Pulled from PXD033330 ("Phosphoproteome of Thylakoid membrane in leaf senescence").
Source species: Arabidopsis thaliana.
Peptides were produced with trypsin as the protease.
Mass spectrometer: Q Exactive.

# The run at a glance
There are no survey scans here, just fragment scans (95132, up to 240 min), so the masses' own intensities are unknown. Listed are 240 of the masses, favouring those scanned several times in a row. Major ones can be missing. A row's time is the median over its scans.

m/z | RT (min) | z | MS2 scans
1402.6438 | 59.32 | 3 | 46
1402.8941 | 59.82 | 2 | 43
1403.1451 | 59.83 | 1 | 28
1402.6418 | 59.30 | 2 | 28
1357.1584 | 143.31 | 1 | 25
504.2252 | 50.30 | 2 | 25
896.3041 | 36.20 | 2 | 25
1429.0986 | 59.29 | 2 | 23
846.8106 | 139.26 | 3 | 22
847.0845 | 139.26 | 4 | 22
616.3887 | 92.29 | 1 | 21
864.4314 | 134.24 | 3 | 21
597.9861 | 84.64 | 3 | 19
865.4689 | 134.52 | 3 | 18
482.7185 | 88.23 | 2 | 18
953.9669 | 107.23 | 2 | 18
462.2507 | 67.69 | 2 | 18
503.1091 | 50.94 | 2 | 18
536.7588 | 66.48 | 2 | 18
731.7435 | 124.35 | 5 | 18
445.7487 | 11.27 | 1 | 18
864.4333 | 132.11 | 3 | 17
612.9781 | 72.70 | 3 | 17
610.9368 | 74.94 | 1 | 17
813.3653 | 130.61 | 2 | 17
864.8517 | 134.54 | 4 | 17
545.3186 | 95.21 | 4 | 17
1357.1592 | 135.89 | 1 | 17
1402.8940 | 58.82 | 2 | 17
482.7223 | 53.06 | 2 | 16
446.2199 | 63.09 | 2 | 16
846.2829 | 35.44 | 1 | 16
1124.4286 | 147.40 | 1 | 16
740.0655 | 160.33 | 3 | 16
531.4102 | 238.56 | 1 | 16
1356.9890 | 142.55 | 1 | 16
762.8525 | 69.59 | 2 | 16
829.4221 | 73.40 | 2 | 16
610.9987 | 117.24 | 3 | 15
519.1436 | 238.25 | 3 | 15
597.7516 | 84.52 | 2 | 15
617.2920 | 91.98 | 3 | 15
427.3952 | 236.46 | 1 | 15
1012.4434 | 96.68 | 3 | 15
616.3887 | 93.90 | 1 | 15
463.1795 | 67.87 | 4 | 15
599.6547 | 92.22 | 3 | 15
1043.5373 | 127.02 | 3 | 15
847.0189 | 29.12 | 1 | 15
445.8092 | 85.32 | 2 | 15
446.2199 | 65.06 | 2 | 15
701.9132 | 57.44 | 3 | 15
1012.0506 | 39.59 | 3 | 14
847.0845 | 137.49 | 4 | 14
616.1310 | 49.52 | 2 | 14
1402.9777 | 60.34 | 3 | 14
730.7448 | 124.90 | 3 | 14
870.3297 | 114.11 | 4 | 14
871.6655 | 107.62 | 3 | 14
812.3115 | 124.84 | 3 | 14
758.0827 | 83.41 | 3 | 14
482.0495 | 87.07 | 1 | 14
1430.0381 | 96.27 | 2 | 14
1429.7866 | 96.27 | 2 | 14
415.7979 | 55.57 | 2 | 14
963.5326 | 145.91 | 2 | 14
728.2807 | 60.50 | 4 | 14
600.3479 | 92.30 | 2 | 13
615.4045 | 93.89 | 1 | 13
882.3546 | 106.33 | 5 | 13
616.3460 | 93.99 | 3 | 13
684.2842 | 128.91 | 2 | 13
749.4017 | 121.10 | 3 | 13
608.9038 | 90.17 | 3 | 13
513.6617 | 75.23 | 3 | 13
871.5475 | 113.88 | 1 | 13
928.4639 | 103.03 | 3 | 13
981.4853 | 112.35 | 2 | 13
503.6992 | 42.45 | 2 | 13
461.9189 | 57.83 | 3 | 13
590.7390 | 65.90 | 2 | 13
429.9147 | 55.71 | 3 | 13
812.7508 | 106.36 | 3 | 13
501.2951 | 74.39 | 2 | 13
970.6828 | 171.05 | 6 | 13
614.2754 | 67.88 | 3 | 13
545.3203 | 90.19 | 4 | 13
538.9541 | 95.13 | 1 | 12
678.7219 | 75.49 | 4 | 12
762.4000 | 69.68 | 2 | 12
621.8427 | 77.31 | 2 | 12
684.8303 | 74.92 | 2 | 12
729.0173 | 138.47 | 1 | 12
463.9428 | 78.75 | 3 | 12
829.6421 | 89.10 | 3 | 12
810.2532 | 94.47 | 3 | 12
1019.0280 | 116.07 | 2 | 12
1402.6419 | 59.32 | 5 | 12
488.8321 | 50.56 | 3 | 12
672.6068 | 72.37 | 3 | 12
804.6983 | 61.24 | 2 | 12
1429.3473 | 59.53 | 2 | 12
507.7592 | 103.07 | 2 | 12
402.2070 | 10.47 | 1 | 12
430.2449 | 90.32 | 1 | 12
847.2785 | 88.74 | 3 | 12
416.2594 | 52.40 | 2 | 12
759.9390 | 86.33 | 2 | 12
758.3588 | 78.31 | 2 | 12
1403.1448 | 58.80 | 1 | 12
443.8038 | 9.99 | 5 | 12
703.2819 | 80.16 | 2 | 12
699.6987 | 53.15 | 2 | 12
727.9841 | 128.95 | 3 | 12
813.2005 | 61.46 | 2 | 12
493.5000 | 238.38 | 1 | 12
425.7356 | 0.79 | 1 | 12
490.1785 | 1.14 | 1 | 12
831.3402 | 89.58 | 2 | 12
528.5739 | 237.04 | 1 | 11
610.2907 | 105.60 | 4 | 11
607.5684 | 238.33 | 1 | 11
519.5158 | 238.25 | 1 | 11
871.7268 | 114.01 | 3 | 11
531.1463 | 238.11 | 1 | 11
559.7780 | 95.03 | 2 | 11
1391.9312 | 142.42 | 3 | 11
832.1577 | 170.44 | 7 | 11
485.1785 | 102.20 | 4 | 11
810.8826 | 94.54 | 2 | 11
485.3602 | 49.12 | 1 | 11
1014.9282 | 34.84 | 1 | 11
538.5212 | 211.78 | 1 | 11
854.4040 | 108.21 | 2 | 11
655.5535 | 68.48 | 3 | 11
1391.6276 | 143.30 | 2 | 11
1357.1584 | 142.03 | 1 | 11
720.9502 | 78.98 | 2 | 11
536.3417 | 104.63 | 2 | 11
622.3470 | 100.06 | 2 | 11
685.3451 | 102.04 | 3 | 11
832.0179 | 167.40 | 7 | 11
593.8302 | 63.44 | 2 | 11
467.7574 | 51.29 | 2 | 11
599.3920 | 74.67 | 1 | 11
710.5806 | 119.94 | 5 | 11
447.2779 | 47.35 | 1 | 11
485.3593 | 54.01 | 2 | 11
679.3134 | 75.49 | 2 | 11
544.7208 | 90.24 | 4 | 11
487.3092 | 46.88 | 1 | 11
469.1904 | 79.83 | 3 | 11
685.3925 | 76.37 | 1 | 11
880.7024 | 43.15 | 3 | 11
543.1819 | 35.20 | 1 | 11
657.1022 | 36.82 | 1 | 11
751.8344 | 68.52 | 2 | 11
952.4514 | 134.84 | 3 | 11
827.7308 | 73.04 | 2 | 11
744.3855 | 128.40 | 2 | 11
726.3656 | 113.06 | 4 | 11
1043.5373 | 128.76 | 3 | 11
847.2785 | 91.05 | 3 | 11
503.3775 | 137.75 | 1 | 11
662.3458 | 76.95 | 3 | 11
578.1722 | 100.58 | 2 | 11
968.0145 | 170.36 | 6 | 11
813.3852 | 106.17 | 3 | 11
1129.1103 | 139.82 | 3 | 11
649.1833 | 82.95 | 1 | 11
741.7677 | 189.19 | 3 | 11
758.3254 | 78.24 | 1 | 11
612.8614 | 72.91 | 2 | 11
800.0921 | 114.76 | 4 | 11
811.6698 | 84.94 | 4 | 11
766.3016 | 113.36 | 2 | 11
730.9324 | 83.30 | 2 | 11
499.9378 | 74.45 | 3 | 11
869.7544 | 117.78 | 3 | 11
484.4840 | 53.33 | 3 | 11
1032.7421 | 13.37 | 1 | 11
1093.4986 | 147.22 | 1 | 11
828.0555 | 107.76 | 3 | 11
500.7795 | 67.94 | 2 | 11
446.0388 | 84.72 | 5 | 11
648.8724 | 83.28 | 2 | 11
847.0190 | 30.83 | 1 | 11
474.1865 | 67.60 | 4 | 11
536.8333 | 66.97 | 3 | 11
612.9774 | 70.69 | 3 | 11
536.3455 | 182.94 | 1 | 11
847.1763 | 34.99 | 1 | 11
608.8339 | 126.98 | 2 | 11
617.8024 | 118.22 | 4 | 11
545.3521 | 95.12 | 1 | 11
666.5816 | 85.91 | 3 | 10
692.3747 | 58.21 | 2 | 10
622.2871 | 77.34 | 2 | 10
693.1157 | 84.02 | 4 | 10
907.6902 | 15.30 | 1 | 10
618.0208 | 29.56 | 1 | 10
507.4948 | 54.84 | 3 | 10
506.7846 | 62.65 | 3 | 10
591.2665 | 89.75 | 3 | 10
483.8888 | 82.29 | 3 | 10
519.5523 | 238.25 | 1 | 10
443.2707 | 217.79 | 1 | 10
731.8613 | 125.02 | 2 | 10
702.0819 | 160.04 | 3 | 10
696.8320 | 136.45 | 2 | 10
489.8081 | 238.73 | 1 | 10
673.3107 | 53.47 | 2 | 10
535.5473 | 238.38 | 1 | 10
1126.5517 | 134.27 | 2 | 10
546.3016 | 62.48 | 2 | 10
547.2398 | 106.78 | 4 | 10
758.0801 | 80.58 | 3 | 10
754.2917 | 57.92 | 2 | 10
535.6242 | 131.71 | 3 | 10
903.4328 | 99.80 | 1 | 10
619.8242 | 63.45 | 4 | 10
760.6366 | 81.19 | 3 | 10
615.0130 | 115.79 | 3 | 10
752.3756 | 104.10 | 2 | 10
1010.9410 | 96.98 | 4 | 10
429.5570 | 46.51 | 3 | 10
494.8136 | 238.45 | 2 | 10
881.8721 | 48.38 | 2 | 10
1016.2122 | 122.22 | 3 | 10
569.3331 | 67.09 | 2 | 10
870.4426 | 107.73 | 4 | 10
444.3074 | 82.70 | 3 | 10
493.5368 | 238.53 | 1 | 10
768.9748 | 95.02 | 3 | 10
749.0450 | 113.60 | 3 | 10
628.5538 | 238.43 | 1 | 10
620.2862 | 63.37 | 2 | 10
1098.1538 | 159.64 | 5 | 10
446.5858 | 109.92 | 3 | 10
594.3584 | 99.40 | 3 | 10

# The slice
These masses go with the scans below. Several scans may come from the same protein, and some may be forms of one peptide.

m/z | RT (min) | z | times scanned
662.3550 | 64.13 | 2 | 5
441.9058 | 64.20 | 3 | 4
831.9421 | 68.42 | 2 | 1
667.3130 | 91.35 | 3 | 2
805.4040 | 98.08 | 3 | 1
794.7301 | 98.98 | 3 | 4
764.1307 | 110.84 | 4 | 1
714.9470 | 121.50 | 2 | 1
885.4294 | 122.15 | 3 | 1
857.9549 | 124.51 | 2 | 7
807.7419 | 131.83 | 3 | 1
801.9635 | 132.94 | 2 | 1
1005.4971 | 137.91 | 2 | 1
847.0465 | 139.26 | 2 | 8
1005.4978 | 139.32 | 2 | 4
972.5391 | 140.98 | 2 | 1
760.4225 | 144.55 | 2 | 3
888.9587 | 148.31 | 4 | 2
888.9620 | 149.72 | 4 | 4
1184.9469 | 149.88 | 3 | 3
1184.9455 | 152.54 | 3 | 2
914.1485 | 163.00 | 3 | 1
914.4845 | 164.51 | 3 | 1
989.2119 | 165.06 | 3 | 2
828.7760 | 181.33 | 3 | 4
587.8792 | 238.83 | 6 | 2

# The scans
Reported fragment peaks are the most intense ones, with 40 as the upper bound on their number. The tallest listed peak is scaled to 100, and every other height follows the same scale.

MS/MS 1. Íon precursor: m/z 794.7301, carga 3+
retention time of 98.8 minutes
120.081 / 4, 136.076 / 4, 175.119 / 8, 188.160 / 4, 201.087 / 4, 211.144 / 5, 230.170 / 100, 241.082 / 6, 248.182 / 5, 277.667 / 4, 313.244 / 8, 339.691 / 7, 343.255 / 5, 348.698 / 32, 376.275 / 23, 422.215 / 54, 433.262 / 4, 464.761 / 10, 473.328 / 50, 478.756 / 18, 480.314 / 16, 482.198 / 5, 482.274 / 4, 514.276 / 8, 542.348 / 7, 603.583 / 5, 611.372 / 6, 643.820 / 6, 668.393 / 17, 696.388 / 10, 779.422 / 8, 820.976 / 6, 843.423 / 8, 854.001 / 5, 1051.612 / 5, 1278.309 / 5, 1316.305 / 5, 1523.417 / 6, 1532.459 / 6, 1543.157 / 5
Assigned peaks: 376.275 y1 +K[TMT6plex]; 473.328 y2 +P; 343.255 b1 +[TMT6plex]-L; 480.314 b2 +H; 696.388 b4 +SE; 348.698 b4++; 843.423 b5 +M[Oxidation]; 422.215 b5++; 478.756 b6++ +I; 514.276 b7++ +A; 542.348 y3-H3PO4; 339.691 b4-H2O++; 779.422 b5-CH4SO; 668.393 a4; 201.087 int AE; 230.170 intact tag
Call: [TMT6plex]-LHSEM[Oxidation]IAEEEAIGSS[Phospho]PK[TMT6plex]
Assignment confidence: good
Lower-ranked matches: [TMT6plex]-LHSEM[Oxidation]IAEEEAIGS[Phospho]SPK[TMT6plex] (speculative)
Positional isomers that this scan does not fully resolve.
Protein: SH3 domain-containing protein 1 (SH3P1, Q9C865)

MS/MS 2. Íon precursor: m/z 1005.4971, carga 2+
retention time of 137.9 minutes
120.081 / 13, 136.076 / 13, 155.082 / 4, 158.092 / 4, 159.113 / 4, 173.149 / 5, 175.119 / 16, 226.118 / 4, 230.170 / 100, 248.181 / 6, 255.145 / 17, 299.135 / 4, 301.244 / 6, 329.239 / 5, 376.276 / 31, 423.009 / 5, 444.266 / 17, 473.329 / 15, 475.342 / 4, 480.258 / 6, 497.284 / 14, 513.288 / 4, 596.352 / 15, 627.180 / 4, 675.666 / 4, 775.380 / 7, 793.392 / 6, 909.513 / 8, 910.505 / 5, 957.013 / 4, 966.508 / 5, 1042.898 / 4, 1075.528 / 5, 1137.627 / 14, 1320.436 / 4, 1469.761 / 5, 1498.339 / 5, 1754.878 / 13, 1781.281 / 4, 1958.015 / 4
Assigned peaks: 175.119 y1 +R; 497.284 y5; 596.352 y6 +V; 909.513 y9 +ALE; 1137.627 y11 +VE; 329.239 b1 +[TMT6plex]-V; 444.266 b2 +D; 158.092 y1-NH3; 255.145 y2-NH3; 480.258 y5-NH3; 513.288 b3-H3PO4; 775.380 b5-H3PO4; 301.244 a1; 226.118 int PGA; 120.081 immonium F; 230.170 intact tag
Call: [TMT6plex]-VDS[Phospho]FDVEALEVPGAPR
Assignment confidence: firm
Protein: Potassium transporter 7 (POT7, Q9FY75)

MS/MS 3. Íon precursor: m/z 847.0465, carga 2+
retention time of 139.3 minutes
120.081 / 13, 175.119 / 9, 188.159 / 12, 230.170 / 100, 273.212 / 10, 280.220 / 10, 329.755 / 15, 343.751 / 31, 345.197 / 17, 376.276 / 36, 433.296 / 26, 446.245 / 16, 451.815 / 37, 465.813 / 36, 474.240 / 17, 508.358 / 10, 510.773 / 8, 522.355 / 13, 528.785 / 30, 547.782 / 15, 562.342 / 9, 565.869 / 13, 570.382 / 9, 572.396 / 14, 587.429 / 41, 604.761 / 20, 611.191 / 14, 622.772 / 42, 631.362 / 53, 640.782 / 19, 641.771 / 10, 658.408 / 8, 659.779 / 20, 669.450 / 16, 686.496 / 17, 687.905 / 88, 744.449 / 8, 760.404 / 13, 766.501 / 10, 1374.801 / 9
Assigned peaks: 376.276 y1 +K[TMT6plex]; 658.408 y4 +PGQ; 570.382 b3 +[TMT6plex]-NIL; 669.450 b4 +V; 230.170 intact tag
Call: [TMT6plex]-NILVIGPVPGQK[TMT6plex]
Assignment confidence: good
Protein: Cytochrome f (petA, P56771)

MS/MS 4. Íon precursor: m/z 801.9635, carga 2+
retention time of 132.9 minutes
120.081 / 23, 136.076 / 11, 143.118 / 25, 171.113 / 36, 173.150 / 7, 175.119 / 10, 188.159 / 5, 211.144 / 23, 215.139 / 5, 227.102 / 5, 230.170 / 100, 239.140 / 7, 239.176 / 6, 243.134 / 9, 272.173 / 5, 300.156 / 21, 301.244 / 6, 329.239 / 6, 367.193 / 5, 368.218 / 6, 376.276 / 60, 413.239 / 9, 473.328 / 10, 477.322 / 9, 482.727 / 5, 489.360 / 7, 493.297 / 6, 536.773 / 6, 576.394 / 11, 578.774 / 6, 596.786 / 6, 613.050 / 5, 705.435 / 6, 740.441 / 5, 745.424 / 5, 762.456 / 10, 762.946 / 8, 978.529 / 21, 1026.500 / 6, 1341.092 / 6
Assigned peaks: 376.276 y1 +K[TMT6plex]; 489.360 y2 +I; 576.394 y3 +S; 705.435 y4 +E; 762.456 y5 +G; 978.529 y7 +SE; 171.113 b2 +GL; 300.156 b3 +E; 413.239 b4 +L; 745.424 y5-NH3; 143.118 a2; 230.170 intact tag
Call: GLELLVSEGESIK[TMT6plex]
Assignment confidence: firm
Protein: Cytochrome f (petA, P56771)

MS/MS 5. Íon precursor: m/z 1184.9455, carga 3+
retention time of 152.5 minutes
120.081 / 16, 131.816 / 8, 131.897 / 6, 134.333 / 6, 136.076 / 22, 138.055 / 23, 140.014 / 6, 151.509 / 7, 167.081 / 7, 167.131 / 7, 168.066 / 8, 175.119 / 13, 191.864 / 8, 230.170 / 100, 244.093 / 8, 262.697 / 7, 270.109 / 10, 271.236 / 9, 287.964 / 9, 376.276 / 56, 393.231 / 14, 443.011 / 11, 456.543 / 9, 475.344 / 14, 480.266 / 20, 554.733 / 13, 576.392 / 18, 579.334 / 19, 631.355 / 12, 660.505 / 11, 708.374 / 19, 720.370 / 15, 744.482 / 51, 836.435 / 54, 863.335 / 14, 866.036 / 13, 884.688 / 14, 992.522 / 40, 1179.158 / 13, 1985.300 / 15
Assigned peaks: 376.276 y1 +K[TMT6plex]; 475.344 y2 +V; 576.392 y3 +T; 744.482 y5 +PA; 393.231 b1 +[TMT6plex]-Y; 480.266 b2 +S; 579.334 b3 +V; 708.374 b4 +E; 836.435 b5 +Q; 992.522 b7 +VG; 244.093 int GGE; 120.081 immonium F; 136.076 immonium Y; 230.170 intact tag
Call: [TMT6plex]-YSVEQVGVTVEFYGGELNGVSYSDPATVK[TMT6plex]
Assignment confidence: good
Protein: Photosystem II CP47 reaction center protein (psbB, P56777)

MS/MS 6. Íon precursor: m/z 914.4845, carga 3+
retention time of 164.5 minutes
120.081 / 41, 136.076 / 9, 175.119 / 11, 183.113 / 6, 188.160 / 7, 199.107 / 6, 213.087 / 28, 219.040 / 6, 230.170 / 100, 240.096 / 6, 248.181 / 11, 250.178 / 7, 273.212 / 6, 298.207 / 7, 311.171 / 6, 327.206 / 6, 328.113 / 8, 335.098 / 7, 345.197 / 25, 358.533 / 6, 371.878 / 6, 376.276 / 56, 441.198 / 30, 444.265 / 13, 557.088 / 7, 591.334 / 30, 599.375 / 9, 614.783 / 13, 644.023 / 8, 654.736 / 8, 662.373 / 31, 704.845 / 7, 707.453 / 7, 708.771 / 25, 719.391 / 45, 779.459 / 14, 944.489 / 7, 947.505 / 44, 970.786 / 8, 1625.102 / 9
Assigned peaks: 376.276 y1 +K[TMT6plex]; 779.459 y5; 345.197 b1 +[TMT6plex]-D; 444.265 b2 +V; 591.334 b3 +F; 662.373 b4 +A; 719.391 b5 +G; 947.505 b7 +ID; 213.087 int DP; 328.113 int DPD; 441.198 int IDPD; 120.081 immonium F; 230.170 intact tag
Call: [TMT6plex]-DVFAGIDPDLDAQVEFGAFQK[TMT6plex] at M+1
Assignment confidence: good
Protein: Photosystem II CP47 reaction center protein (psbB, P56777)

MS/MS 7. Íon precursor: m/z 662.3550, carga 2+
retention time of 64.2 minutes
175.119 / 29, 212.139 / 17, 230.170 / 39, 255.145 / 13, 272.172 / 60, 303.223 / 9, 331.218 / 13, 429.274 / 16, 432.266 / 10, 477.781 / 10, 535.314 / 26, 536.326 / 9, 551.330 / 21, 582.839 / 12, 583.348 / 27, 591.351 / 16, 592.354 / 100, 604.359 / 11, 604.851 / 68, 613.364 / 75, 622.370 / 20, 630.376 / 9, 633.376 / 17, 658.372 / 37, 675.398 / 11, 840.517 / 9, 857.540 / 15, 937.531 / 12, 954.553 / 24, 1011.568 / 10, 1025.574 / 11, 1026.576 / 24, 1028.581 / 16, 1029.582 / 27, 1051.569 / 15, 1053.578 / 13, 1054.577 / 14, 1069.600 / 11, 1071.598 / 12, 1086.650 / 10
Assigned peaks: 175.119 y1 +R; 272.172 y2 +P; 331.218 b1 +[TMT6plex]-T; 432.266 b2 +T; 675.398 b4 +SR; 255.145 y2-NH3; 551.330 y5-H3PO4; 658.372 b4-NH3; 954.553 b7-H3PO4; 477.781 b7-H3PO4++; 303.223 a1; 613.364 precursor-H3PO4++; 230.170 intact tag
Call: [TMT6plex]-TTSRPIS[Phospho]PR
Assignment confidence: firm
Protein: Uncharacterized protein At4g15545 (At4g15545, Q93W28)

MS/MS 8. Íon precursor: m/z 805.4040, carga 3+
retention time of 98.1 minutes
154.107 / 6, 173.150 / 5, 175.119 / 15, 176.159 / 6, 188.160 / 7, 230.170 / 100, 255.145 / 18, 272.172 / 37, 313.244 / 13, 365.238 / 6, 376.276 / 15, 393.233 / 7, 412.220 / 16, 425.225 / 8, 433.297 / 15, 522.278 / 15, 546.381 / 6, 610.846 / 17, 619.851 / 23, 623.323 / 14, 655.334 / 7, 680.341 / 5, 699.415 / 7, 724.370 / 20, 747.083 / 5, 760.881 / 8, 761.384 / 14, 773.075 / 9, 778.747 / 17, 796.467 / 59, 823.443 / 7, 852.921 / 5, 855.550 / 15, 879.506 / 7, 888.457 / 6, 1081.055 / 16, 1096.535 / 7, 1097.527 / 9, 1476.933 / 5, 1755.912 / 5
Assigned peaks: 175.119 y1 +R; 272.172 y2 +P; 699.415 y6; 796.467 y7 +P; 393.233 b1 +[TMT6plex]-Y; 522.278 b2 +E; 623.323 b3 +T; 724.370 b4 +T; 823.443 b5 +V; 1096.535 b8 +SAD; 655.334 b10++ +GR; 255.145 y2-NH3; 879.506 y8-H3PO4; 610.846 y11-H3PO4++; 760.881 b12-H3PO4++; 852.921 b14-H3PO4++; 365.238 a1; 412.220 int PSVQ; 230.170 intact tag; 761.384 b12-H3PO4++ 13C
Call: [TMT6plex]-YETTVSADGRQT[Phospho]PSVQIPR
Assignment confidence: firm
Protein: Protein S-acyltransferase 8 (PAT08, Q9SB58)

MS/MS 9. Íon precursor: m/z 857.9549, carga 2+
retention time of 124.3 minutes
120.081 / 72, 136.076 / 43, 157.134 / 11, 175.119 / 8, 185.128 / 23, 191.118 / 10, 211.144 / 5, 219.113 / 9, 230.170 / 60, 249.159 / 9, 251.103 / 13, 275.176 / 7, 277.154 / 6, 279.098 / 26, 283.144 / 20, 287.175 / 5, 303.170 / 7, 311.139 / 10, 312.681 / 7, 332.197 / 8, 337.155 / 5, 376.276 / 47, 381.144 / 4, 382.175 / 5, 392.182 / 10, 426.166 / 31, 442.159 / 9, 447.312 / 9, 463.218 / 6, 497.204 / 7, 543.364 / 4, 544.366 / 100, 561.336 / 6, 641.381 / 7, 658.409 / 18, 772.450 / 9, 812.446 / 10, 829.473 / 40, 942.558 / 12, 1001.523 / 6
Assigned peaks: 376.276 y1 +K[TMT6plex]; 447.312 y2 +A; 544.366 y3 +P; 658.409 y4 +N; 772.450 y5 +N; 829.473 y6 +G; 942.558 y7 +I; 185.128 b2 +LA; 332.197 b3 +F; 641.381 y4-NH3; 812.446 y6-NH3; 157.134 a2; 191.118 int AF-CO; 219.113 int AF; 249.159 int YI-CO; 251.103 int YD-CO; 277.154 int YI; 279.098 int YD; 283.144 int FY-CO; 311.139 int FY; 382.175 int AFY; 392.182 int DYI; 426.166 int FYD; 442.159 int YDY; 497.204 int AFYD; 120.081 immonium F; 136.076 immonium Y; 230.170 intact tag
Call: LAFYDYIGNNPAK[TMT6plex]
Assignment confidence: firm
Protein: Photosystem II CP47 reaction center protein (psbB, P56777)

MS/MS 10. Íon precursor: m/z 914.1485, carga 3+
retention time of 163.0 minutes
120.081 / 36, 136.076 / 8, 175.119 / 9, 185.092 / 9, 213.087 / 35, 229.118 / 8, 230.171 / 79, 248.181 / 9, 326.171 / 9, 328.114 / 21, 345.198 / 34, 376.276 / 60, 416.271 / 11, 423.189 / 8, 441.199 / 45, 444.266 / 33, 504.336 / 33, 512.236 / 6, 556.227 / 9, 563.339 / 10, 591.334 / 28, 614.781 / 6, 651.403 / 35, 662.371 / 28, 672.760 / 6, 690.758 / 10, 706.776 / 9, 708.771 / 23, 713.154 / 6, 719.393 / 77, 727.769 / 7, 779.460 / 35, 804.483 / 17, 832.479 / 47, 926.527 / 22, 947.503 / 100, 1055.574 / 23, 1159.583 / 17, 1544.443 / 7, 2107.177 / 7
Assigned peaks: 376.276 y1 +K[TMT6plex]; 504.336 y2 +Q; 651.403 y3 +F; 779.460 y5 +GA; 926.527 y6 +F; 1055.574 y7 +E; 345.198 b1 +[TMT6plex]-D; 444.266 b2 +V; 591.334 b3 +F; 662.371 b4 +A; 719.393 b5 +G; 832.479 b6 +I; 947.503 b7 +D; 1159.583 b9 +PD; 416.271 a2; 563.339 a3; 804.483 a6; 185.092 int DP-CO; 213.087 int DP; 229.118 int ID; 326.171 int IDP; 328.114 int DPD; 441.199 int IDPD; 512.236 int PDLDA; 120.081 immonium F; 230.171 intact tag
Call: [TMT6plex]-DVFAGIDPDLDAQVEFGAFQK[TMT6plex]
Assignment confidence: firm
Protein: Photosystem II CP47 reaction center protein (psbB, P56777)

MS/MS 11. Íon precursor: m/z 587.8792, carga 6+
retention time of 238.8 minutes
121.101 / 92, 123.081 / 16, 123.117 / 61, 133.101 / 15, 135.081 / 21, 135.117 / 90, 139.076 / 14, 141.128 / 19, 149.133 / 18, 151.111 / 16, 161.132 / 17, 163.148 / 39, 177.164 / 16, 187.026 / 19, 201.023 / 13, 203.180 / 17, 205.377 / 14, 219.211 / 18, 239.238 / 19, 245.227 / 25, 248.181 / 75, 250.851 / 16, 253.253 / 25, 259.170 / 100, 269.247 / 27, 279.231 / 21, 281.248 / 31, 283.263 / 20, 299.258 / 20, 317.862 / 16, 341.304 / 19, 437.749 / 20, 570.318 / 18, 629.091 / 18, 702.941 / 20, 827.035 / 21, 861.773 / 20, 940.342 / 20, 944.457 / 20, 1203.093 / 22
Assigned peaks: no assignments
Call: no peptide assigned

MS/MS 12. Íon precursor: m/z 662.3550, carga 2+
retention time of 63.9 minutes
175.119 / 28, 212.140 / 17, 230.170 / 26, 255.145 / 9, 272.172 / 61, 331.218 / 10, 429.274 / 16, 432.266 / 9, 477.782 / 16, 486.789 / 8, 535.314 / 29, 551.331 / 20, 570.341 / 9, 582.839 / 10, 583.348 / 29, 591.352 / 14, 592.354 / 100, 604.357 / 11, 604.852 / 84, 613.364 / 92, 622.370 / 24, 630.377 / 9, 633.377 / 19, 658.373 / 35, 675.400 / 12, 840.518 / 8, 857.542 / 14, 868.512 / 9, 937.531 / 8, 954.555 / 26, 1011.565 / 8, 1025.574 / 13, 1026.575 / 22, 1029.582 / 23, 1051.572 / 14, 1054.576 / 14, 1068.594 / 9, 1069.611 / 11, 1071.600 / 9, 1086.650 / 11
The same precursor as scan 7 and at about the same time. Recurring here: that scan's b1, b2, b4, y1 and y2.
Assigned peaks: 175.119 y1 +R; 272.172 y2 +P; 331.218 b1 +[TMT6plex]-T; 432.266 b2 +T; 675.400 b4 +SR; 255.145 y2-NH3; 551.331 y5-H3PO4; 658.373 b4-NH3; 868.512 b6-NH3; 954.555 b7-H3PO4; 477.782 b7-H3PO4++; 613.364 precursor-H3PO4++; 230.170 intact tag
Call: [TMT6plex]-TTSRPIS[Phospho]PR
Assignment confidence: firm
Protein: Uncharacterized protein At4g15545 (At4g15545, Q93W28)

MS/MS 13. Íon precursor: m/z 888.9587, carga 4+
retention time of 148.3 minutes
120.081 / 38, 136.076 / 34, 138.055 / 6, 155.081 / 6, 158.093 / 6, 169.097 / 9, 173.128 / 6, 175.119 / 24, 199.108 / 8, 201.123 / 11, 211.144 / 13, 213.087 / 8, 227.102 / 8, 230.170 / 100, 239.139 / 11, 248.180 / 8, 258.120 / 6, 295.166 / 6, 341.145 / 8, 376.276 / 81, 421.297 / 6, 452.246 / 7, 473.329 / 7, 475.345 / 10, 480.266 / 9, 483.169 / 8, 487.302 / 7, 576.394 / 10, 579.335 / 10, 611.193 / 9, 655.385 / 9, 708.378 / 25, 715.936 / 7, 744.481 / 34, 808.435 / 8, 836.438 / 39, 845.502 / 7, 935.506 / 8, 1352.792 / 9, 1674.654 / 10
The same neutral mass as scan 5, in a different charge state, but 4 min earlier. Shared peaks include that scan's b2, b3, b4, b5, y1, y2, y3 and y5.
Assigned peaks: 376.276 y1 +K[TMT6plex]; 475.345 y2 +V; 576.394 y3 +T; 744.481 y5 +PA; 480.266 b2 +[TMT6plex]-YS; 579.335 b3 +V; 708.378 b4 +E; 836.438 b5 +Q; 935.506 b6 +V; 169.097 int PA; 173.128 int VT-CO; 201.123 int VT; 213.087 int DP; 120.081 immonium F; 136.076 immonium Y; 230.170 intact tag
Call: [TMT6plex]-YSVEQVGVTVEFYGGELNGVSYSDPATVK[TMT6plex]
Assignment confidence: good
Protein: Photosystem II CP47 reaction center protein (psbB, P56777)

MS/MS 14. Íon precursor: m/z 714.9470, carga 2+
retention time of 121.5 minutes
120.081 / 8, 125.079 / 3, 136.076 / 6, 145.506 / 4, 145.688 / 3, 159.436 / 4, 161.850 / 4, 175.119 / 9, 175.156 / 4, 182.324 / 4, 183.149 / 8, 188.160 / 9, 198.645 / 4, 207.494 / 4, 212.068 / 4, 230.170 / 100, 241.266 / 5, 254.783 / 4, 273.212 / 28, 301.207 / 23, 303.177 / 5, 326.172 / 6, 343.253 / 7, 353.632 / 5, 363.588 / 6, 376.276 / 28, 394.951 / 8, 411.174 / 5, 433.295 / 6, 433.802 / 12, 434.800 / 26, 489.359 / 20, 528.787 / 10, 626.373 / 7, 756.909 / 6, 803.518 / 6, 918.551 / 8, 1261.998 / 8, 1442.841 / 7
Assigned peaks: 376.276 y1 +K[TMT6plex]; 489.359 y2 +L; 803.518 y5 +SNL; 918.551 y6 +D; 301.207 b1 +[TMT6plex]-A; 626.373 b4 +PID; 273.212 a1; 326.172 int PID; 230.170 intact tag
Call: [TMT6plex]-APIDSNLLK[TMT6plex]
Assignment confidence: firm
Protein: Triose phosphate/phosphate translocator TPT, chloroplastic (TPT, Q9ZSR7)

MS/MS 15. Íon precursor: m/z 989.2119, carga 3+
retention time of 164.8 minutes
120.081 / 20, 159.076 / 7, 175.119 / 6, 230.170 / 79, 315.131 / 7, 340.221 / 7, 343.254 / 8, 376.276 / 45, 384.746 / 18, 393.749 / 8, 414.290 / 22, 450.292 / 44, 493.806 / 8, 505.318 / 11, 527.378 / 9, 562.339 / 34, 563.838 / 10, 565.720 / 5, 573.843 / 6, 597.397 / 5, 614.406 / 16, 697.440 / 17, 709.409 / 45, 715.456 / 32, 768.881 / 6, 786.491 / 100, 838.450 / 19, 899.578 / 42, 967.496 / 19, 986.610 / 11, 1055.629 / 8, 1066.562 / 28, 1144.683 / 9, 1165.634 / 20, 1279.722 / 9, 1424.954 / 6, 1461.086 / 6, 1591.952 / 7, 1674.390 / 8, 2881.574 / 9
Assigned peaks: 376.276 y1 +K[TMT6plex]; 505.318 y2 +E; 562.339 y3 +G; 709.409 y4 +F; 838.450 y5 +E; 967.496 y6 +E; 1066.562 y7 +V; 1165.634 y8 +V; 343.254 b1 +[TMT6plex]-L; 414.290 b2 +A; 527.378 b3 +I; 614.406 b4 +S; 715.456 b5 +T; 786.491 b6 +A; 899.578 b7 +L; 986.610 b8 +S; 1144.683 b10 +SA; 697.440 b5-H2O; 1055.629 b9-H2O; 159.076 int SA; 315.131 int AEGG; 120.081 immonium F; 230.170 intact tag
Call: [TMT6plex]-LAISTALSSAASAEGGAIVVEEFGEK[TMT6plex]
Assignment confidence: firm
Protein: Large ribosomal subunit protein uL4c (RPL4, O50061)

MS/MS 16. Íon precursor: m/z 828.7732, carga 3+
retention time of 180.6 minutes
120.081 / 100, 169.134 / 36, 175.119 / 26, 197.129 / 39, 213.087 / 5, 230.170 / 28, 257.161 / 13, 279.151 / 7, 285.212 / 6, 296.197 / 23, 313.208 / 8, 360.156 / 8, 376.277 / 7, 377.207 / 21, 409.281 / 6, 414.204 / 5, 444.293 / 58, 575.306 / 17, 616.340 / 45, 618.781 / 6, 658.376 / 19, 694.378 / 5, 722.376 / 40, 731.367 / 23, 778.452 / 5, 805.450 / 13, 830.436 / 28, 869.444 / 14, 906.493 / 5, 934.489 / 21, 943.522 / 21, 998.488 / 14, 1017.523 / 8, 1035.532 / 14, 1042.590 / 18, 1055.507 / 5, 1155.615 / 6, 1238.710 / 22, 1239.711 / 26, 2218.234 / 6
Assigned peaks: 175.119 y1 +R; 444.293 y4 +GIV; 616.340 y6 +GD; 731.367 y7 +D; 830.436 y8 +V; 943.522 y9 +L; 1042.590 y10 +V; 1238.710 y12 +PV; 377.207 b1 +[TMT6plex]-M[Oxidation]; 575.306 b3 +PT; 722.376 b4 +F; 869.444 b5 +F; 998.488 b6 +E; 257.161 y2-NH3; 658.376 b4-CH4SO; 805.450 b5-CH4SO; 934.489 b6-CH4SO; 1035.532 b7-CH4SO; 694.378 a4; 169.134 int PV-CO; 197.129 int PV; 296.197 int PVV; 409.281 int PVVL; 120.081 immonium F; 230.170 intact tag; 1239.711 y12 13C
Call: [TMT6plex]-M[Oxidation]PTFFETFPVVLVDGDGIVR
Assignment confidence: firm
Protein: Photosystem II CP47 reaction center protein (psbB, P56777)

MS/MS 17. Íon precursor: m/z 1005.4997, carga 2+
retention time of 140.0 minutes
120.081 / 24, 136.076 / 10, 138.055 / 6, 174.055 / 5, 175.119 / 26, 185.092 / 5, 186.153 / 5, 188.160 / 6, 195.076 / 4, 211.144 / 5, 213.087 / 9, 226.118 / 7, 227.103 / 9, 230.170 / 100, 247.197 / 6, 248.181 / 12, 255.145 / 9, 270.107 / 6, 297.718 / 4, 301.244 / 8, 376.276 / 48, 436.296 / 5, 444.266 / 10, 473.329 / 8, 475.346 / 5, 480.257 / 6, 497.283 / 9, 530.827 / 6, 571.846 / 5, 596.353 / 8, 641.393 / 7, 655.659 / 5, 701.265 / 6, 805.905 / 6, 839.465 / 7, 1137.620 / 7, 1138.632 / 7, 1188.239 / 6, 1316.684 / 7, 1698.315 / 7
Same precursor as scan 2, but 2 min later. Shared peaks include scan 2's b2, y1, y5, y6 and y11.
Assigned peaks: 175.119 y1 +R; 497.283 y5; 596.353 y6 +V; 1137.620 y11; 444.266 b2 +[TMT6plex]-VD; 255.145 y2-NH3; 480.257 y5-NH3; 301.244 a1; 226.118 int PGA; 120.081 immonium F; 230.170 intact tag; 1138.632 y11 13C
Call: [TMT6plex]-VDS[Phospho]FDVEALEVPGAPR
Assignment confidence: good
Protein: Potassium transporter 7 (POT7, Q9FY75)

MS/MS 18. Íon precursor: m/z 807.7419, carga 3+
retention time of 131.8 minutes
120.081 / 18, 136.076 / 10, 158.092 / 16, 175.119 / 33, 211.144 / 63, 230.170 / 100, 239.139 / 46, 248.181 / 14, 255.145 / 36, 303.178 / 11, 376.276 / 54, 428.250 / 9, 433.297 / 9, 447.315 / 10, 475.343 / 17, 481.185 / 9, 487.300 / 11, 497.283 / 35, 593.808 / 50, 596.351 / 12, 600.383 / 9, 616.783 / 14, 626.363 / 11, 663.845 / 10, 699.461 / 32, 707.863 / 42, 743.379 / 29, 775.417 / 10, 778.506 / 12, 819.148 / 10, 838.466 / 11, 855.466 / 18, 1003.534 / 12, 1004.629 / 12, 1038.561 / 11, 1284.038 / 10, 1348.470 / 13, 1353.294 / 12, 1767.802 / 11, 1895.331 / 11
Compared with scan 17, this peptide measures about 411.22 Da heavier. Recurring here: that scan's y1, y5 and y6.
Assigned peaks: 175.119 y1 +R; 497.283 y5; 596.351 y6 +V; 838.466 y8 +LE; 1038.561 y10 +EA; 428.250 b6++; 158.092 y1-NH3; 255.145 y2-NH3; 593.808 b9-H3PO4++; 707.863 b11-H3PO4++; 743.379 b12-H3PO4++; 120.081 immonium F; 230.170 intact tag
Call: [TMT6plex]-TGPRVDS[Phospho]FDVEALEVPGAPR
Assignment confidence: fair
Lower-ranked matches: [TMT6plex]-T[Phospho]GPRVDSFDVEALEVPGAPR (speculative)
Positional isomers that this scan does not fully resolve.
Protein: Potassium transporter 7 (POT7, Q9FY75)

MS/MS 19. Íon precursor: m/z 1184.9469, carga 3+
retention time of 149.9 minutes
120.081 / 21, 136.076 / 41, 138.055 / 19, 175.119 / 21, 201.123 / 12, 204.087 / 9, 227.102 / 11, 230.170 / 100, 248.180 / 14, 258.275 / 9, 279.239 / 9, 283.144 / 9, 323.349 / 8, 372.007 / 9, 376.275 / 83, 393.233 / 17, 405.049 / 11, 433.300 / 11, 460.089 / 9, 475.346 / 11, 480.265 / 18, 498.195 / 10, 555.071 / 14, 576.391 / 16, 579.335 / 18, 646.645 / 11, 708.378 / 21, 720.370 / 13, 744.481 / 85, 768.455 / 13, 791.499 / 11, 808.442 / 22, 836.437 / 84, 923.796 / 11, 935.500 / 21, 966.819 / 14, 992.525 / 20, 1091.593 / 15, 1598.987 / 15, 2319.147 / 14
Same precursor as scan 5, but 3 min earlier. The peaks in common include that scan's b3, b4, b5, b7, y1, y2, y3 and y5.
Assigned peaks: 376.275 y1 +K[TMT6plex]; 475.346 y2 +V; 576.391 y3 +T; 744.481 y5 +PA; 393.233 b1 +[TMT6plex]-Y; 480.265 b2 +S; 579.335 b3 +V; 708.378 b4 +E; 836.437 b5 +Q; 935.500 b6 +V; 992.525 b7 +G; 1091.593 b8 +V; 808.442 a5; 201.123 int VT; 120.081 immonium F; 136.076 immonium Y; 230.170 intact tag
Call: [TMT6plex]-YSVEQVGVTVEFYGGELNGVSYSDPATVK[TMT6plex]
Assignment confidence: good
Protein: Photosystem II CP47 reaction center protein (psbB, P56777)

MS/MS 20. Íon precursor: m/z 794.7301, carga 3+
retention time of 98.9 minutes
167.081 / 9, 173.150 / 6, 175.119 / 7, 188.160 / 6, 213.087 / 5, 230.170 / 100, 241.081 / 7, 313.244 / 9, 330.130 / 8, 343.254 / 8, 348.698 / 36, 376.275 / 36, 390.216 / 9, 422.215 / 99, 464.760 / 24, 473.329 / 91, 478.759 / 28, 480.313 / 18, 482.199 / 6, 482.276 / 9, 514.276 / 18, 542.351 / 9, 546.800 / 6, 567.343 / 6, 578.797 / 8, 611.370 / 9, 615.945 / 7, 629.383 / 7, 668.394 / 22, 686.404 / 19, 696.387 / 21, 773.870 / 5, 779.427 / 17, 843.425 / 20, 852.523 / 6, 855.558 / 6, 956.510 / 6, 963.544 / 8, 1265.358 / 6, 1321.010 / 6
Same precursor as scan 1 and at about the same time. Recurring here: scan 1's b4, b4++, b5, b5++, b6++, b7++, y1 and y2.
Assigned peaks: 376.275 y1 +K[TMT6plex]; 473.329 y2 +P; 343.254 b1 +[TMT6plex]-L; 480.313 b2 +H; 567.343 b3 +S; 696.387 b4 +E; 348.698 b4++; 843.425 b5 +M[Oxidation]; 422.215 b5++; 956.510 b6 +I; 478.759 b6++; 514.276 b7++ +A; 578.797 b8++ +E; 542.351 y3-H3PO4; 629.383 y4-H3PO4; 686.404 y5-H3PO4; 779.427 b5-CH4SO; 963.544 b7-CH4SO; 668.394 a4; 330.130 int AEE; 230.170 intact tag
Call: [TMT6plex]-LHSEM[Oxidation]IAEEEAIGSS[Phospho]PK[TMT6plex]
Assignment confidence: good
Lower-ranked matches: [TMT6plex]-LHSEM[Oxidation]IAEEEAIGS[Phospho]SPK[TMT6plex] (speculative)
Positional isomers that this scan does not fully resolve.
Protein: SH3 domain-containing protein 1 (SH3P1, Q9C865)

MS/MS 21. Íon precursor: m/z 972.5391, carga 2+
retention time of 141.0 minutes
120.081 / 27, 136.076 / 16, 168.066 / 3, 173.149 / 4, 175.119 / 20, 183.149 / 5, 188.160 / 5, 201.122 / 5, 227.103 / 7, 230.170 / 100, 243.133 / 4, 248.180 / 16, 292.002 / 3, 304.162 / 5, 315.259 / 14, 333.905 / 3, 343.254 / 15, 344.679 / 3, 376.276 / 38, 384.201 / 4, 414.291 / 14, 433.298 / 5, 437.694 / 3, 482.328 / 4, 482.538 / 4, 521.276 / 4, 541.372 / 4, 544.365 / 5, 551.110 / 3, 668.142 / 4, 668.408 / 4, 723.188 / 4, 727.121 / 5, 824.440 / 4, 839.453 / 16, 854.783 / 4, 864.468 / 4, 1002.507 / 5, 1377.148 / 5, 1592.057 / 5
Relative to scan 9, this peptide measures about 229.17 Da heavier. Shared peaks include scan 9's y1 and y3. Moved by the same mass: that scan's b2 to 414.291.
Assigned peaks: 376.276 y1 +K[TMT6plex]; 544.365 y3 +PA; 343.254 b1 +[TMT6plex]-L; 414.291 b2 +A; 839.453 b5 +FYD; 1002.507 b6 +Y; 315.259 a1; 120.081 immonium F; 136.076 immonium Y; 230.170 intact tag
Call: [TMT6plex]-LAFYDYIGNNPAK[TMT6plex]
Assignment confidence: firm
Protein: Photosystem II CP47 reaction center protein (psbB, P56777)

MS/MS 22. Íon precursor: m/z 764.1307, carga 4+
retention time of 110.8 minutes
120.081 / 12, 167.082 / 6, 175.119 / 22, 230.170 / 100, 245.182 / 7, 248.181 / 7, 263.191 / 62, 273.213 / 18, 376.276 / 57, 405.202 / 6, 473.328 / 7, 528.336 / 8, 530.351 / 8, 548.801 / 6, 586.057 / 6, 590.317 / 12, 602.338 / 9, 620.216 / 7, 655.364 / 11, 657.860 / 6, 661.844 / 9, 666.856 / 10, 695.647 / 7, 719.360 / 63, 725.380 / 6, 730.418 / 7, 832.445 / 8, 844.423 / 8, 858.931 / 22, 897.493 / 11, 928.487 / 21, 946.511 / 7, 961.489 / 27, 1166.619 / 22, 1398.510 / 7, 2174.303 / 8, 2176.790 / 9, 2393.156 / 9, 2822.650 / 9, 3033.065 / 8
Assigned peaks: 376.276 y1 +K[TMT6plex]; 530.351 y3 +PG; 590.317 b4; 719.360 b5 +E; 832.445 b6 +I; 961.489 b7 +E; 655.364 b5-CH4SO; 897.493 b7-CH4SO; 273.213 a1; 120.081 immonium F; 230.170 intact tag
Call: [TMT6plex]-AM[Oxidation]AAEIEVVDGPNDEGEM[Oxidation]FTRPGK[TMT6plex]
Assignment confidence: good
Protein: Cytochrome c1 2, heme protein, mitochondrial (CYC1-2, Q9FKS5) (or a close relative)

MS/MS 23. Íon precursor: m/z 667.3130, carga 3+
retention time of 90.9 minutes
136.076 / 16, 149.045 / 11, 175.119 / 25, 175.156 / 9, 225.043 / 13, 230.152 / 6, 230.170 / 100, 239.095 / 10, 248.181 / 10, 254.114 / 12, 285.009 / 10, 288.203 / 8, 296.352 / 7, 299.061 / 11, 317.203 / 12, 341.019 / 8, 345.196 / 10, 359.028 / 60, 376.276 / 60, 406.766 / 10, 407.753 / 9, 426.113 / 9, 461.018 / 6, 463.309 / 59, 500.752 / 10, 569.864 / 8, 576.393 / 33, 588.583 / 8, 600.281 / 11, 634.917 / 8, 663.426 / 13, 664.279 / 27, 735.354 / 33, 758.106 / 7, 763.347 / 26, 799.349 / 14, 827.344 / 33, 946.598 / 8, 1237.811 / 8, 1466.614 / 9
Assigned peaks: 376.276 y1 +K[TMT6plex]; 463.309 y2 +S; 576.393 y3 +L; 663.426 y4 +S; 345.196 b1 +[TMT6plex]-D; 664.279 b4 +M[Oxidation]DG; 827.344 b5 +Y; 600.281 b4-CH4SO; 763.347 b5-CH4SO; 317.203 a1; 799.349 a5; 136.076 immonium Y; 230.170 intact tag
Call: [TMT6plex]-DM[Oxidation]DGYVM[Oxidation]S[Phospho]PSLSK[TMT6plex]
Assignment confidence: firm
Protein: Calmodulin-binding transcription activator 3 (CAMTA3, Q8GSA7)

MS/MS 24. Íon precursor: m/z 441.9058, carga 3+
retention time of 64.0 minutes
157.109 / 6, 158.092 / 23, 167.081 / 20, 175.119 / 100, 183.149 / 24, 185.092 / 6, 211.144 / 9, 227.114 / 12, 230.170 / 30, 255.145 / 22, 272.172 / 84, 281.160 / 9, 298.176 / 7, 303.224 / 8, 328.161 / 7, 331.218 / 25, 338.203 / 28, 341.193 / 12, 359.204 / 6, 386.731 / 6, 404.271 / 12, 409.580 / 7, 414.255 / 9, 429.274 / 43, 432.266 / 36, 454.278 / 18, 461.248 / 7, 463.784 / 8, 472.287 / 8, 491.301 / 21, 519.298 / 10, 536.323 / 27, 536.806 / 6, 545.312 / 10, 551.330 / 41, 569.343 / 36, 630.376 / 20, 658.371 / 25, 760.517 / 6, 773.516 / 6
Same neutral mass as scan 7, at another charge and at about the same time. Recurring here: that scan's b1, b2, y1 and y2.
Assigned peaks: 175.119 y1 +R; 272.172 y2 +P; 331.218 b1 +[TMT6plex]-T; 432.266 b2 +T; 519.298 b3 +S; 338.203 b4++ +R; 386.731 b5++ +P; 157.109 y1-H2O; 158.092 y1-NH3; 255.145 y2-NH3; 341.193 y3-H3PO4; 454.278 y4-H3PO4; 551.330 y5-H3PO4; 414.255 b2-H2O; 658.371 b4-NH3; 303.224 a1; 404.271 a2; 491.301 a3; 183.149 int PI-CO; 211.144 int PI; 230.170 intact tag
Call: [TMT6plex]-TTSRPIS[Phospho]PR
Assignment confidence: firm
Protein: Uncharacterized protein At4g15545 (At4g15545, Q93W28)

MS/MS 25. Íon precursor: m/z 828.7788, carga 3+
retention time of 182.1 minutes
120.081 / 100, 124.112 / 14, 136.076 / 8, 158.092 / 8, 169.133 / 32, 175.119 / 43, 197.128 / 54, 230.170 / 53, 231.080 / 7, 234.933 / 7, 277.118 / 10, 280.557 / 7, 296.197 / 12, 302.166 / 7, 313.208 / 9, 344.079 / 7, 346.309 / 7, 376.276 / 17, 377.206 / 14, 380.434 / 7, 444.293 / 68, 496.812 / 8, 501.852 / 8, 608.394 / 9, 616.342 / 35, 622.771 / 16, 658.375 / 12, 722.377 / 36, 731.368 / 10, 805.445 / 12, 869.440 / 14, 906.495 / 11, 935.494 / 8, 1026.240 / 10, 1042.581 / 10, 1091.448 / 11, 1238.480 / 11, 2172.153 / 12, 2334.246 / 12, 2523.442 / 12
The same precursor as scan 16. The peaks in common include scan 16's b1, b4, b5, y1, y4, y6, y7 and y10.
Assigned peaks: 175.119 y1 +R; 444.293 y4 +GIV; 616.342 y6 +GD; 731.368 y7 +D; 1042.581 y10 +VLV; 377.206 b1 +[TMT6plex]-M[Oxidation]; 722.377 b4 +PTF; 869.440 b5 +F; 158.092 y1-NH3; 658.375 b4-CH4SO; 805.445 b5-CH4SO; 169.133 int PV-CO; 197.128 int PV; 277.118 int FE; 296.197 int PVV; 120.081 immonium F; 230.170 intact tag
Call: [TMT6plex]-M[Oxidation]PTFFETFPVVLVDGDGIVR
Assignment confidence: good
Protein: Photosystem II CP47 reaction center protein (psbB, P56777)

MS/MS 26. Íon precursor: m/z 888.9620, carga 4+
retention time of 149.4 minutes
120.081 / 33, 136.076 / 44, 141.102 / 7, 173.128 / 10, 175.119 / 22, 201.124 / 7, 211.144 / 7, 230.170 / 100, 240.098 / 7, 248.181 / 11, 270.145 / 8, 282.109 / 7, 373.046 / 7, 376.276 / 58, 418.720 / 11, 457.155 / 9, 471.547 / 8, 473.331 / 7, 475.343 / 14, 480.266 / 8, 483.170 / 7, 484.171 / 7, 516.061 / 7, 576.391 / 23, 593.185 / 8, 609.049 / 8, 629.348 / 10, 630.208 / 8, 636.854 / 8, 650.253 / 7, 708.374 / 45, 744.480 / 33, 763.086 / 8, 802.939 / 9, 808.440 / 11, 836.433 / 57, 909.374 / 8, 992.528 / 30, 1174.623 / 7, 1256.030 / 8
Same neutral mass as scan 19, in a different charge state and at about the same time. The peaks in common include that scan's b2, b4, b5, b7, y1, y2, y3 and y5.
Assigned peaks: 376.276 y1 +K[TMT6plex]; 475.343 y2 +V; 576.391 y3 +T; 744.480 y5 +PA; 480.266 b2 +[TMT6plex]-YS; 708.374 b4 +VE; 836.433 b5 +Q; 992.528 b7 +VG; 1174.623 b9-H2O; 808.440 a5; 173.128 int VT-CO; 201.124 int VT; 270.145 int PAT; 120.081 immonium F; 136.076 immonium Y; 230.170 intact tag
Call: [TMT6plex]-YSVEQVGVTVEFYGGELNGVSYSDPATVK[TMT6plex]
Assignment confidence: good
Protein: Photosystem II CP47 reaction center protein (psbB, P56777)

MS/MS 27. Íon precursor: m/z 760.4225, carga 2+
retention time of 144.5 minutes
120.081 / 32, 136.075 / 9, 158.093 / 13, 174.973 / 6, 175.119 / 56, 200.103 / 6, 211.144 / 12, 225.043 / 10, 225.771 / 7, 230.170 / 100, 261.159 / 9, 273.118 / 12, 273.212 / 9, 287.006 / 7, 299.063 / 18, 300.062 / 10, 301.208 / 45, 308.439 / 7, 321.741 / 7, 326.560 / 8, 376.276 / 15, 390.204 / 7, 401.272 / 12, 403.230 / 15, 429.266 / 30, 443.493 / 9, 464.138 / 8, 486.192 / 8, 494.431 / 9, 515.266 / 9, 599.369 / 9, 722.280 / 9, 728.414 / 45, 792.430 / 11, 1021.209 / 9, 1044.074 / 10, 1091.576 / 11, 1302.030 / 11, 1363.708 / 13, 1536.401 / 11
Assigned peaks: 175.119 y1 +R; 403.230 y3 +LD; 792.430 y6 +IFE; 1091.576 y9 +LGE; 301.208 b1 +[TMT6plex]-A; 429.266 b2 +Q; 599.369 b4 +LG; 728.414 b5 +E; 158.093 y1-NH3; 273.118 y2-NH3; 273.212 a1; 401.272 a2; 261.159 int IF; 390.204 int EIF; 120.081 immonium F; 230.170 intact tag
Call: [TMT6plex]-AQLGEIFELDR
Assignment confidence: firm
Protein: Photosystem II CP47 reaction center protein (psbB, P56777)

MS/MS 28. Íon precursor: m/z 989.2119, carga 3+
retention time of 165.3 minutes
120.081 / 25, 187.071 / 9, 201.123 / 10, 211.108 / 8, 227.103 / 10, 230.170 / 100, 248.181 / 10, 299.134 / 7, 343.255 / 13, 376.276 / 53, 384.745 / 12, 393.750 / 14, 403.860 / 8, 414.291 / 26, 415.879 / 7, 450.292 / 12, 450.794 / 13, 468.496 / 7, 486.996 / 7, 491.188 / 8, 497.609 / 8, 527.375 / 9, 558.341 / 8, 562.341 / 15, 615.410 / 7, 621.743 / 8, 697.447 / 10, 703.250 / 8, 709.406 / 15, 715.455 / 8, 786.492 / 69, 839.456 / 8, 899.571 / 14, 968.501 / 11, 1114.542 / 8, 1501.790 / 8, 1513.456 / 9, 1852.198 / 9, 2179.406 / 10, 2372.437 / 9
The same precursor as scan 15. Shared peaks include scan 15's b2, b3, b5, b6, b7, y1, y3 and y4.
Assigned peaks: 376.276 y1 +K[TMT6plex]; 562.341 y3 +GE; 709.406 y4 +F; 343.255 b1 +[TMT6plex]-L; 414.291 b2 +A; 527.375 b3 +I; 715.455 b5 +ST; 786.492 b6 +A; 899.571 b7 +L; 697.447 b5-H2O; 187.071 int EG; 201.123 int IS; 120.081 immonium F; 230.170 intact tag
Call: [TMT6plex]-LAISTALSSAASAEGGAIVVEEFGEK[TMT6plex]
Assignment confidence: good
Protein: Large ribosomal subunit protein uL4c (RPL4, O50061)

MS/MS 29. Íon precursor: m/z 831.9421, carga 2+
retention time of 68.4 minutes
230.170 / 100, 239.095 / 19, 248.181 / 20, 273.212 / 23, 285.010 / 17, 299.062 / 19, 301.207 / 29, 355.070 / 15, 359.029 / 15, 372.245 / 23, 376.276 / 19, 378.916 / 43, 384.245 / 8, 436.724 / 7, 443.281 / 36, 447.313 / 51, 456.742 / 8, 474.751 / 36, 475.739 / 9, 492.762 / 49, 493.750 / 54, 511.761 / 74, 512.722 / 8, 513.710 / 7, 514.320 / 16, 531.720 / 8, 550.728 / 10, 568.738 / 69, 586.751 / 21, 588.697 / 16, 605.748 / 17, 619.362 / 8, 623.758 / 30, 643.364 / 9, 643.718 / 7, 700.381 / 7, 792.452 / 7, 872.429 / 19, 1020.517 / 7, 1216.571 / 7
Assigned peaks: 376.276 y1 +K[TMT6plex]; 447.313 y2 +A; 619.362 y4 +GD; 1020.517 y9; 301.207 b1 +[TMT6plex]-A; 372.245 b2 +A; 443.281 b3 +A; 514.320 b4 +A; 643.364 b5 +E; 700.381 b6 +G; 872.429 b8 +GD; 1216.571 b12; 273.212 a1; 230.170 intact tag
Call: [TMT6plex]-AAAAEGGDTAGDAK[TMT6plex]
Assignment confidence: firm
Protein: Triose phosphate/phosphate translocator TPT, chloroplastic (TPT, Q9ZSR7)

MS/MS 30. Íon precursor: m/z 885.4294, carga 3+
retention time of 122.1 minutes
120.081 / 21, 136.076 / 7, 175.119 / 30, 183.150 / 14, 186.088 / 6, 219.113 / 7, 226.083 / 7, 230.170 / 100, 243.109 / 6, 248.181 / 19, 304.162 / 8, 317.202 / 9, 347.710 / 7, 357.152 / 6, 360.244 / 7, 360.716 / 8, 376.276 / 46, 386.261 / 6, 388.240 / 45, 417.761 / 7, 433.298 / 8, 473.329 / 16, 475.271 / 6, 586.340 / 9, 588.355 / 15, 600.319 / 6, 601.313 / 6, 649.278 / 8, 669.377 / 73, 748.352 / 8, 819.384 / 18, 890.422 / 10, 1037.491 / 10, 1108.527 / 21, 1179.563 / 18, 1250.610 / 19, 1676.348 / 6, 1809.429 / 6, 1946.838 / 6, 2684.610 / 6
Assigned peaks: 175.119 y1 +R; 304.162 y2 +E; 649.278 y5 +SEE; 748.352 y6 +V; 819.384 y7 +A; 890.422 y8 +A; 1037.491 y9 +F; 1108.527 y10 +A; 1179.563 y11 +A; 1250.610 y12 +A; 317.202 b1 +[TMT6plex]-S; 388.240 b2 +A; 586.340 b4 +PT; 669.377 b5-H3PO4; 360.244 a2; 186.088 int NA; 219.113 int AF; 243.109 int NQ; 357.152 int NQN; 120.081 immonium F; 230.170 intact tag
Call: [TMT6plex]-SAPTT[Phospho]PINQNAAAAFAAVSEEER
Assignment confidence: firm
Protein: Phosphoenolpyruvate carboxykinase (ATP) 1 (PCK1, Q9T074)

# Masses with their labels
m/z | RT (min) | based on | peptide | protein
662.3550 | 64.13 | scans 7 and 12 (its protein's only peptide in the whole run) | [TMT6plex]-TTSRPIS[Phospho]PR | At4g15545 (rests on one peptide)
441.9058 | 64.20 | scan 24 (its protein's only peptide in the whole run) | [TMT6plex]-TTSRPIS[Phospho]PR | At4g15545 (rests on one peptide)
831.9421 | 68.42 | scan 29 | [TMT6plex]-AAAAEGGDTAGDAK[TMT6plex] | TPT
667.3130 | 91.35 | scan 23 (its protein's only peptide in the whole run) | [TMT6plex]-DM[Oxidation]DGYVM[Oxidation]S[Phospho]PSLSK[TMT6plex] | CAMTA3 (rests on one peptide)
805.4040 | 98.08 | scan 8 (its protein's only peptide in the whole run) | [TMT6plex]-YETTVSADGRQT[Phospho]PSVQIPR | PAT08 (rests on one peptide)
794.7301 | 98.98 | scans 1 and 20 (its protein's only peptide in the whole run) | [TMT6plex]-LHSEM[Oxidation]IAEEEAIGSS[Phospho]PK[TMT6plex] (site uncertain) | SH3P1 (rests on one peptide)
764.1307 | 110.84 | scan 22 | [TMT6plex]-AM[Oxidation]AAEIEVVDGPNDEGEM[Oxidation]FTRPGK[TMT6plex] | CYC1-2 (or a close relative)
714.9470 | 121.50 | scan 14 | [TMT6plex]-APIDSNLLK[TMT6plex] | TPT
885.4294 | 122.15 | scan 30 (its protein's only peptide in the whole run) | [TMT6plex]-SAPTT[Phospho]PINQNAAAAFAAVSEEER | PCK1 (rests on one peptide)
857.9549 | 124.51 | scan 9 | LAFYDYIGNNPAK[TMT6plex] | psbB
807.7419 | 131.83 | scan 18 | [TMT6plex]-TGPRVDS[Phospho]FDVEALEVPGAPR (site uncertain) | POT7
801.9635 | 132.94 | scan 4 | GLELLVSEGESIK[TMT6plex] | petA
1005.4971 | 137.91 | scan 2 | [TMT6plex]-VDS[Phospho]FDVEALEVPGAPR | POT7
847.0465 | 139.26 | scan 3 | [TMT6plex]-NILVIGPVPGQK[TMT6plex] | petA
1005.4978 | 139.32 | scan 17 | [TMT6plex]-VDS[Phospho]FDVEALEVPGAPR | POT7
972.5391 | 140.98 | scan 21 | [TMT6plex]-LAFYDYIGNNPAK[TMT6plex] | psbB
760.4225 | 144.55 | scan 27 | [TMT6plex]-AQLGEIFELDR | psbB
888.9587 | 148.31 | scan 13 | [TMT6plex]-YSVEQVGVTVEFYGGELNGVSYSDPATVK[TMT6plex] | psbB
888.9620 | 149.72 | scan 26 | [TMT6plex]-YSVEQVGVTVEFYGGELNGVSYSDPATVK[TMT6plex] | psbB
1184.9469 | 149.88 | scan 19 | [TMT6plex]-YSVEQVGVTVEFYGGELNGVSYSDPATVK[TMT6plex] | psbB
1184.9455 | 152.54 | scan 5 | [TMT6plex]-YSVEQVGVTVEFYGGELNGVSYSDPATVK[TMT6plex] | psbB
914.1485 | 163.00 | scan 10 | [TMT6plex]-DVFAGIDPDLDAQVEFGAFQK[TMT6plex] | psbB
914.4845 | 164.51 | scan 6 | [TMT6plex]-DVFAGIDPDLDAQVEFGAFQK[TMT6plex] at M+1 | psbB
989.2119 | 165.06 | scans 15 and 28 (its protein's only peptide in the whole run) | [TMT6plex]-LAISTALSSAASAEGGAIVVEEFGEK[TMT6plex] | RPL4 (rests on one peptide)
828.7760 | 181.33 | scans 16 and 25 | [TMT6plex]-M[Oxidation]PTFFETFPVVLVDGDGIVR | psbB
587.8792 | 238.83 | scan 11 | not assigned | -

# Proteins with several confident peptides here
- Scans 2, 17 and 18: 2 peptides of Potassium transporter 7 (POT7, Q9FY75). These scans cover residues 74-93 of its 858 residues.
- Scans 3 and 4: 2 peptides of Cytochrome f (petA, P56771). These scans cover residues 146-157 and 245-257 of its 320 residues.
- Scans 5, 6, 9, 10, 13, 16, 19, 21, 25, 26 and 27: 5 peptides of Photosystem II CP47 reaction center protein (psbB, P56777). These scans cover residues 309-321, 359-378, 390-418, 424-434 and 477-497 of its 508 residues.
- Scans 14 and 29: 2 peptides of Triose phosphate/phosphate translocator TPT, chloroplastic (TPT, Q9ZSR7). These scans cover residues 83-96 and 163-171 of its 410 residues.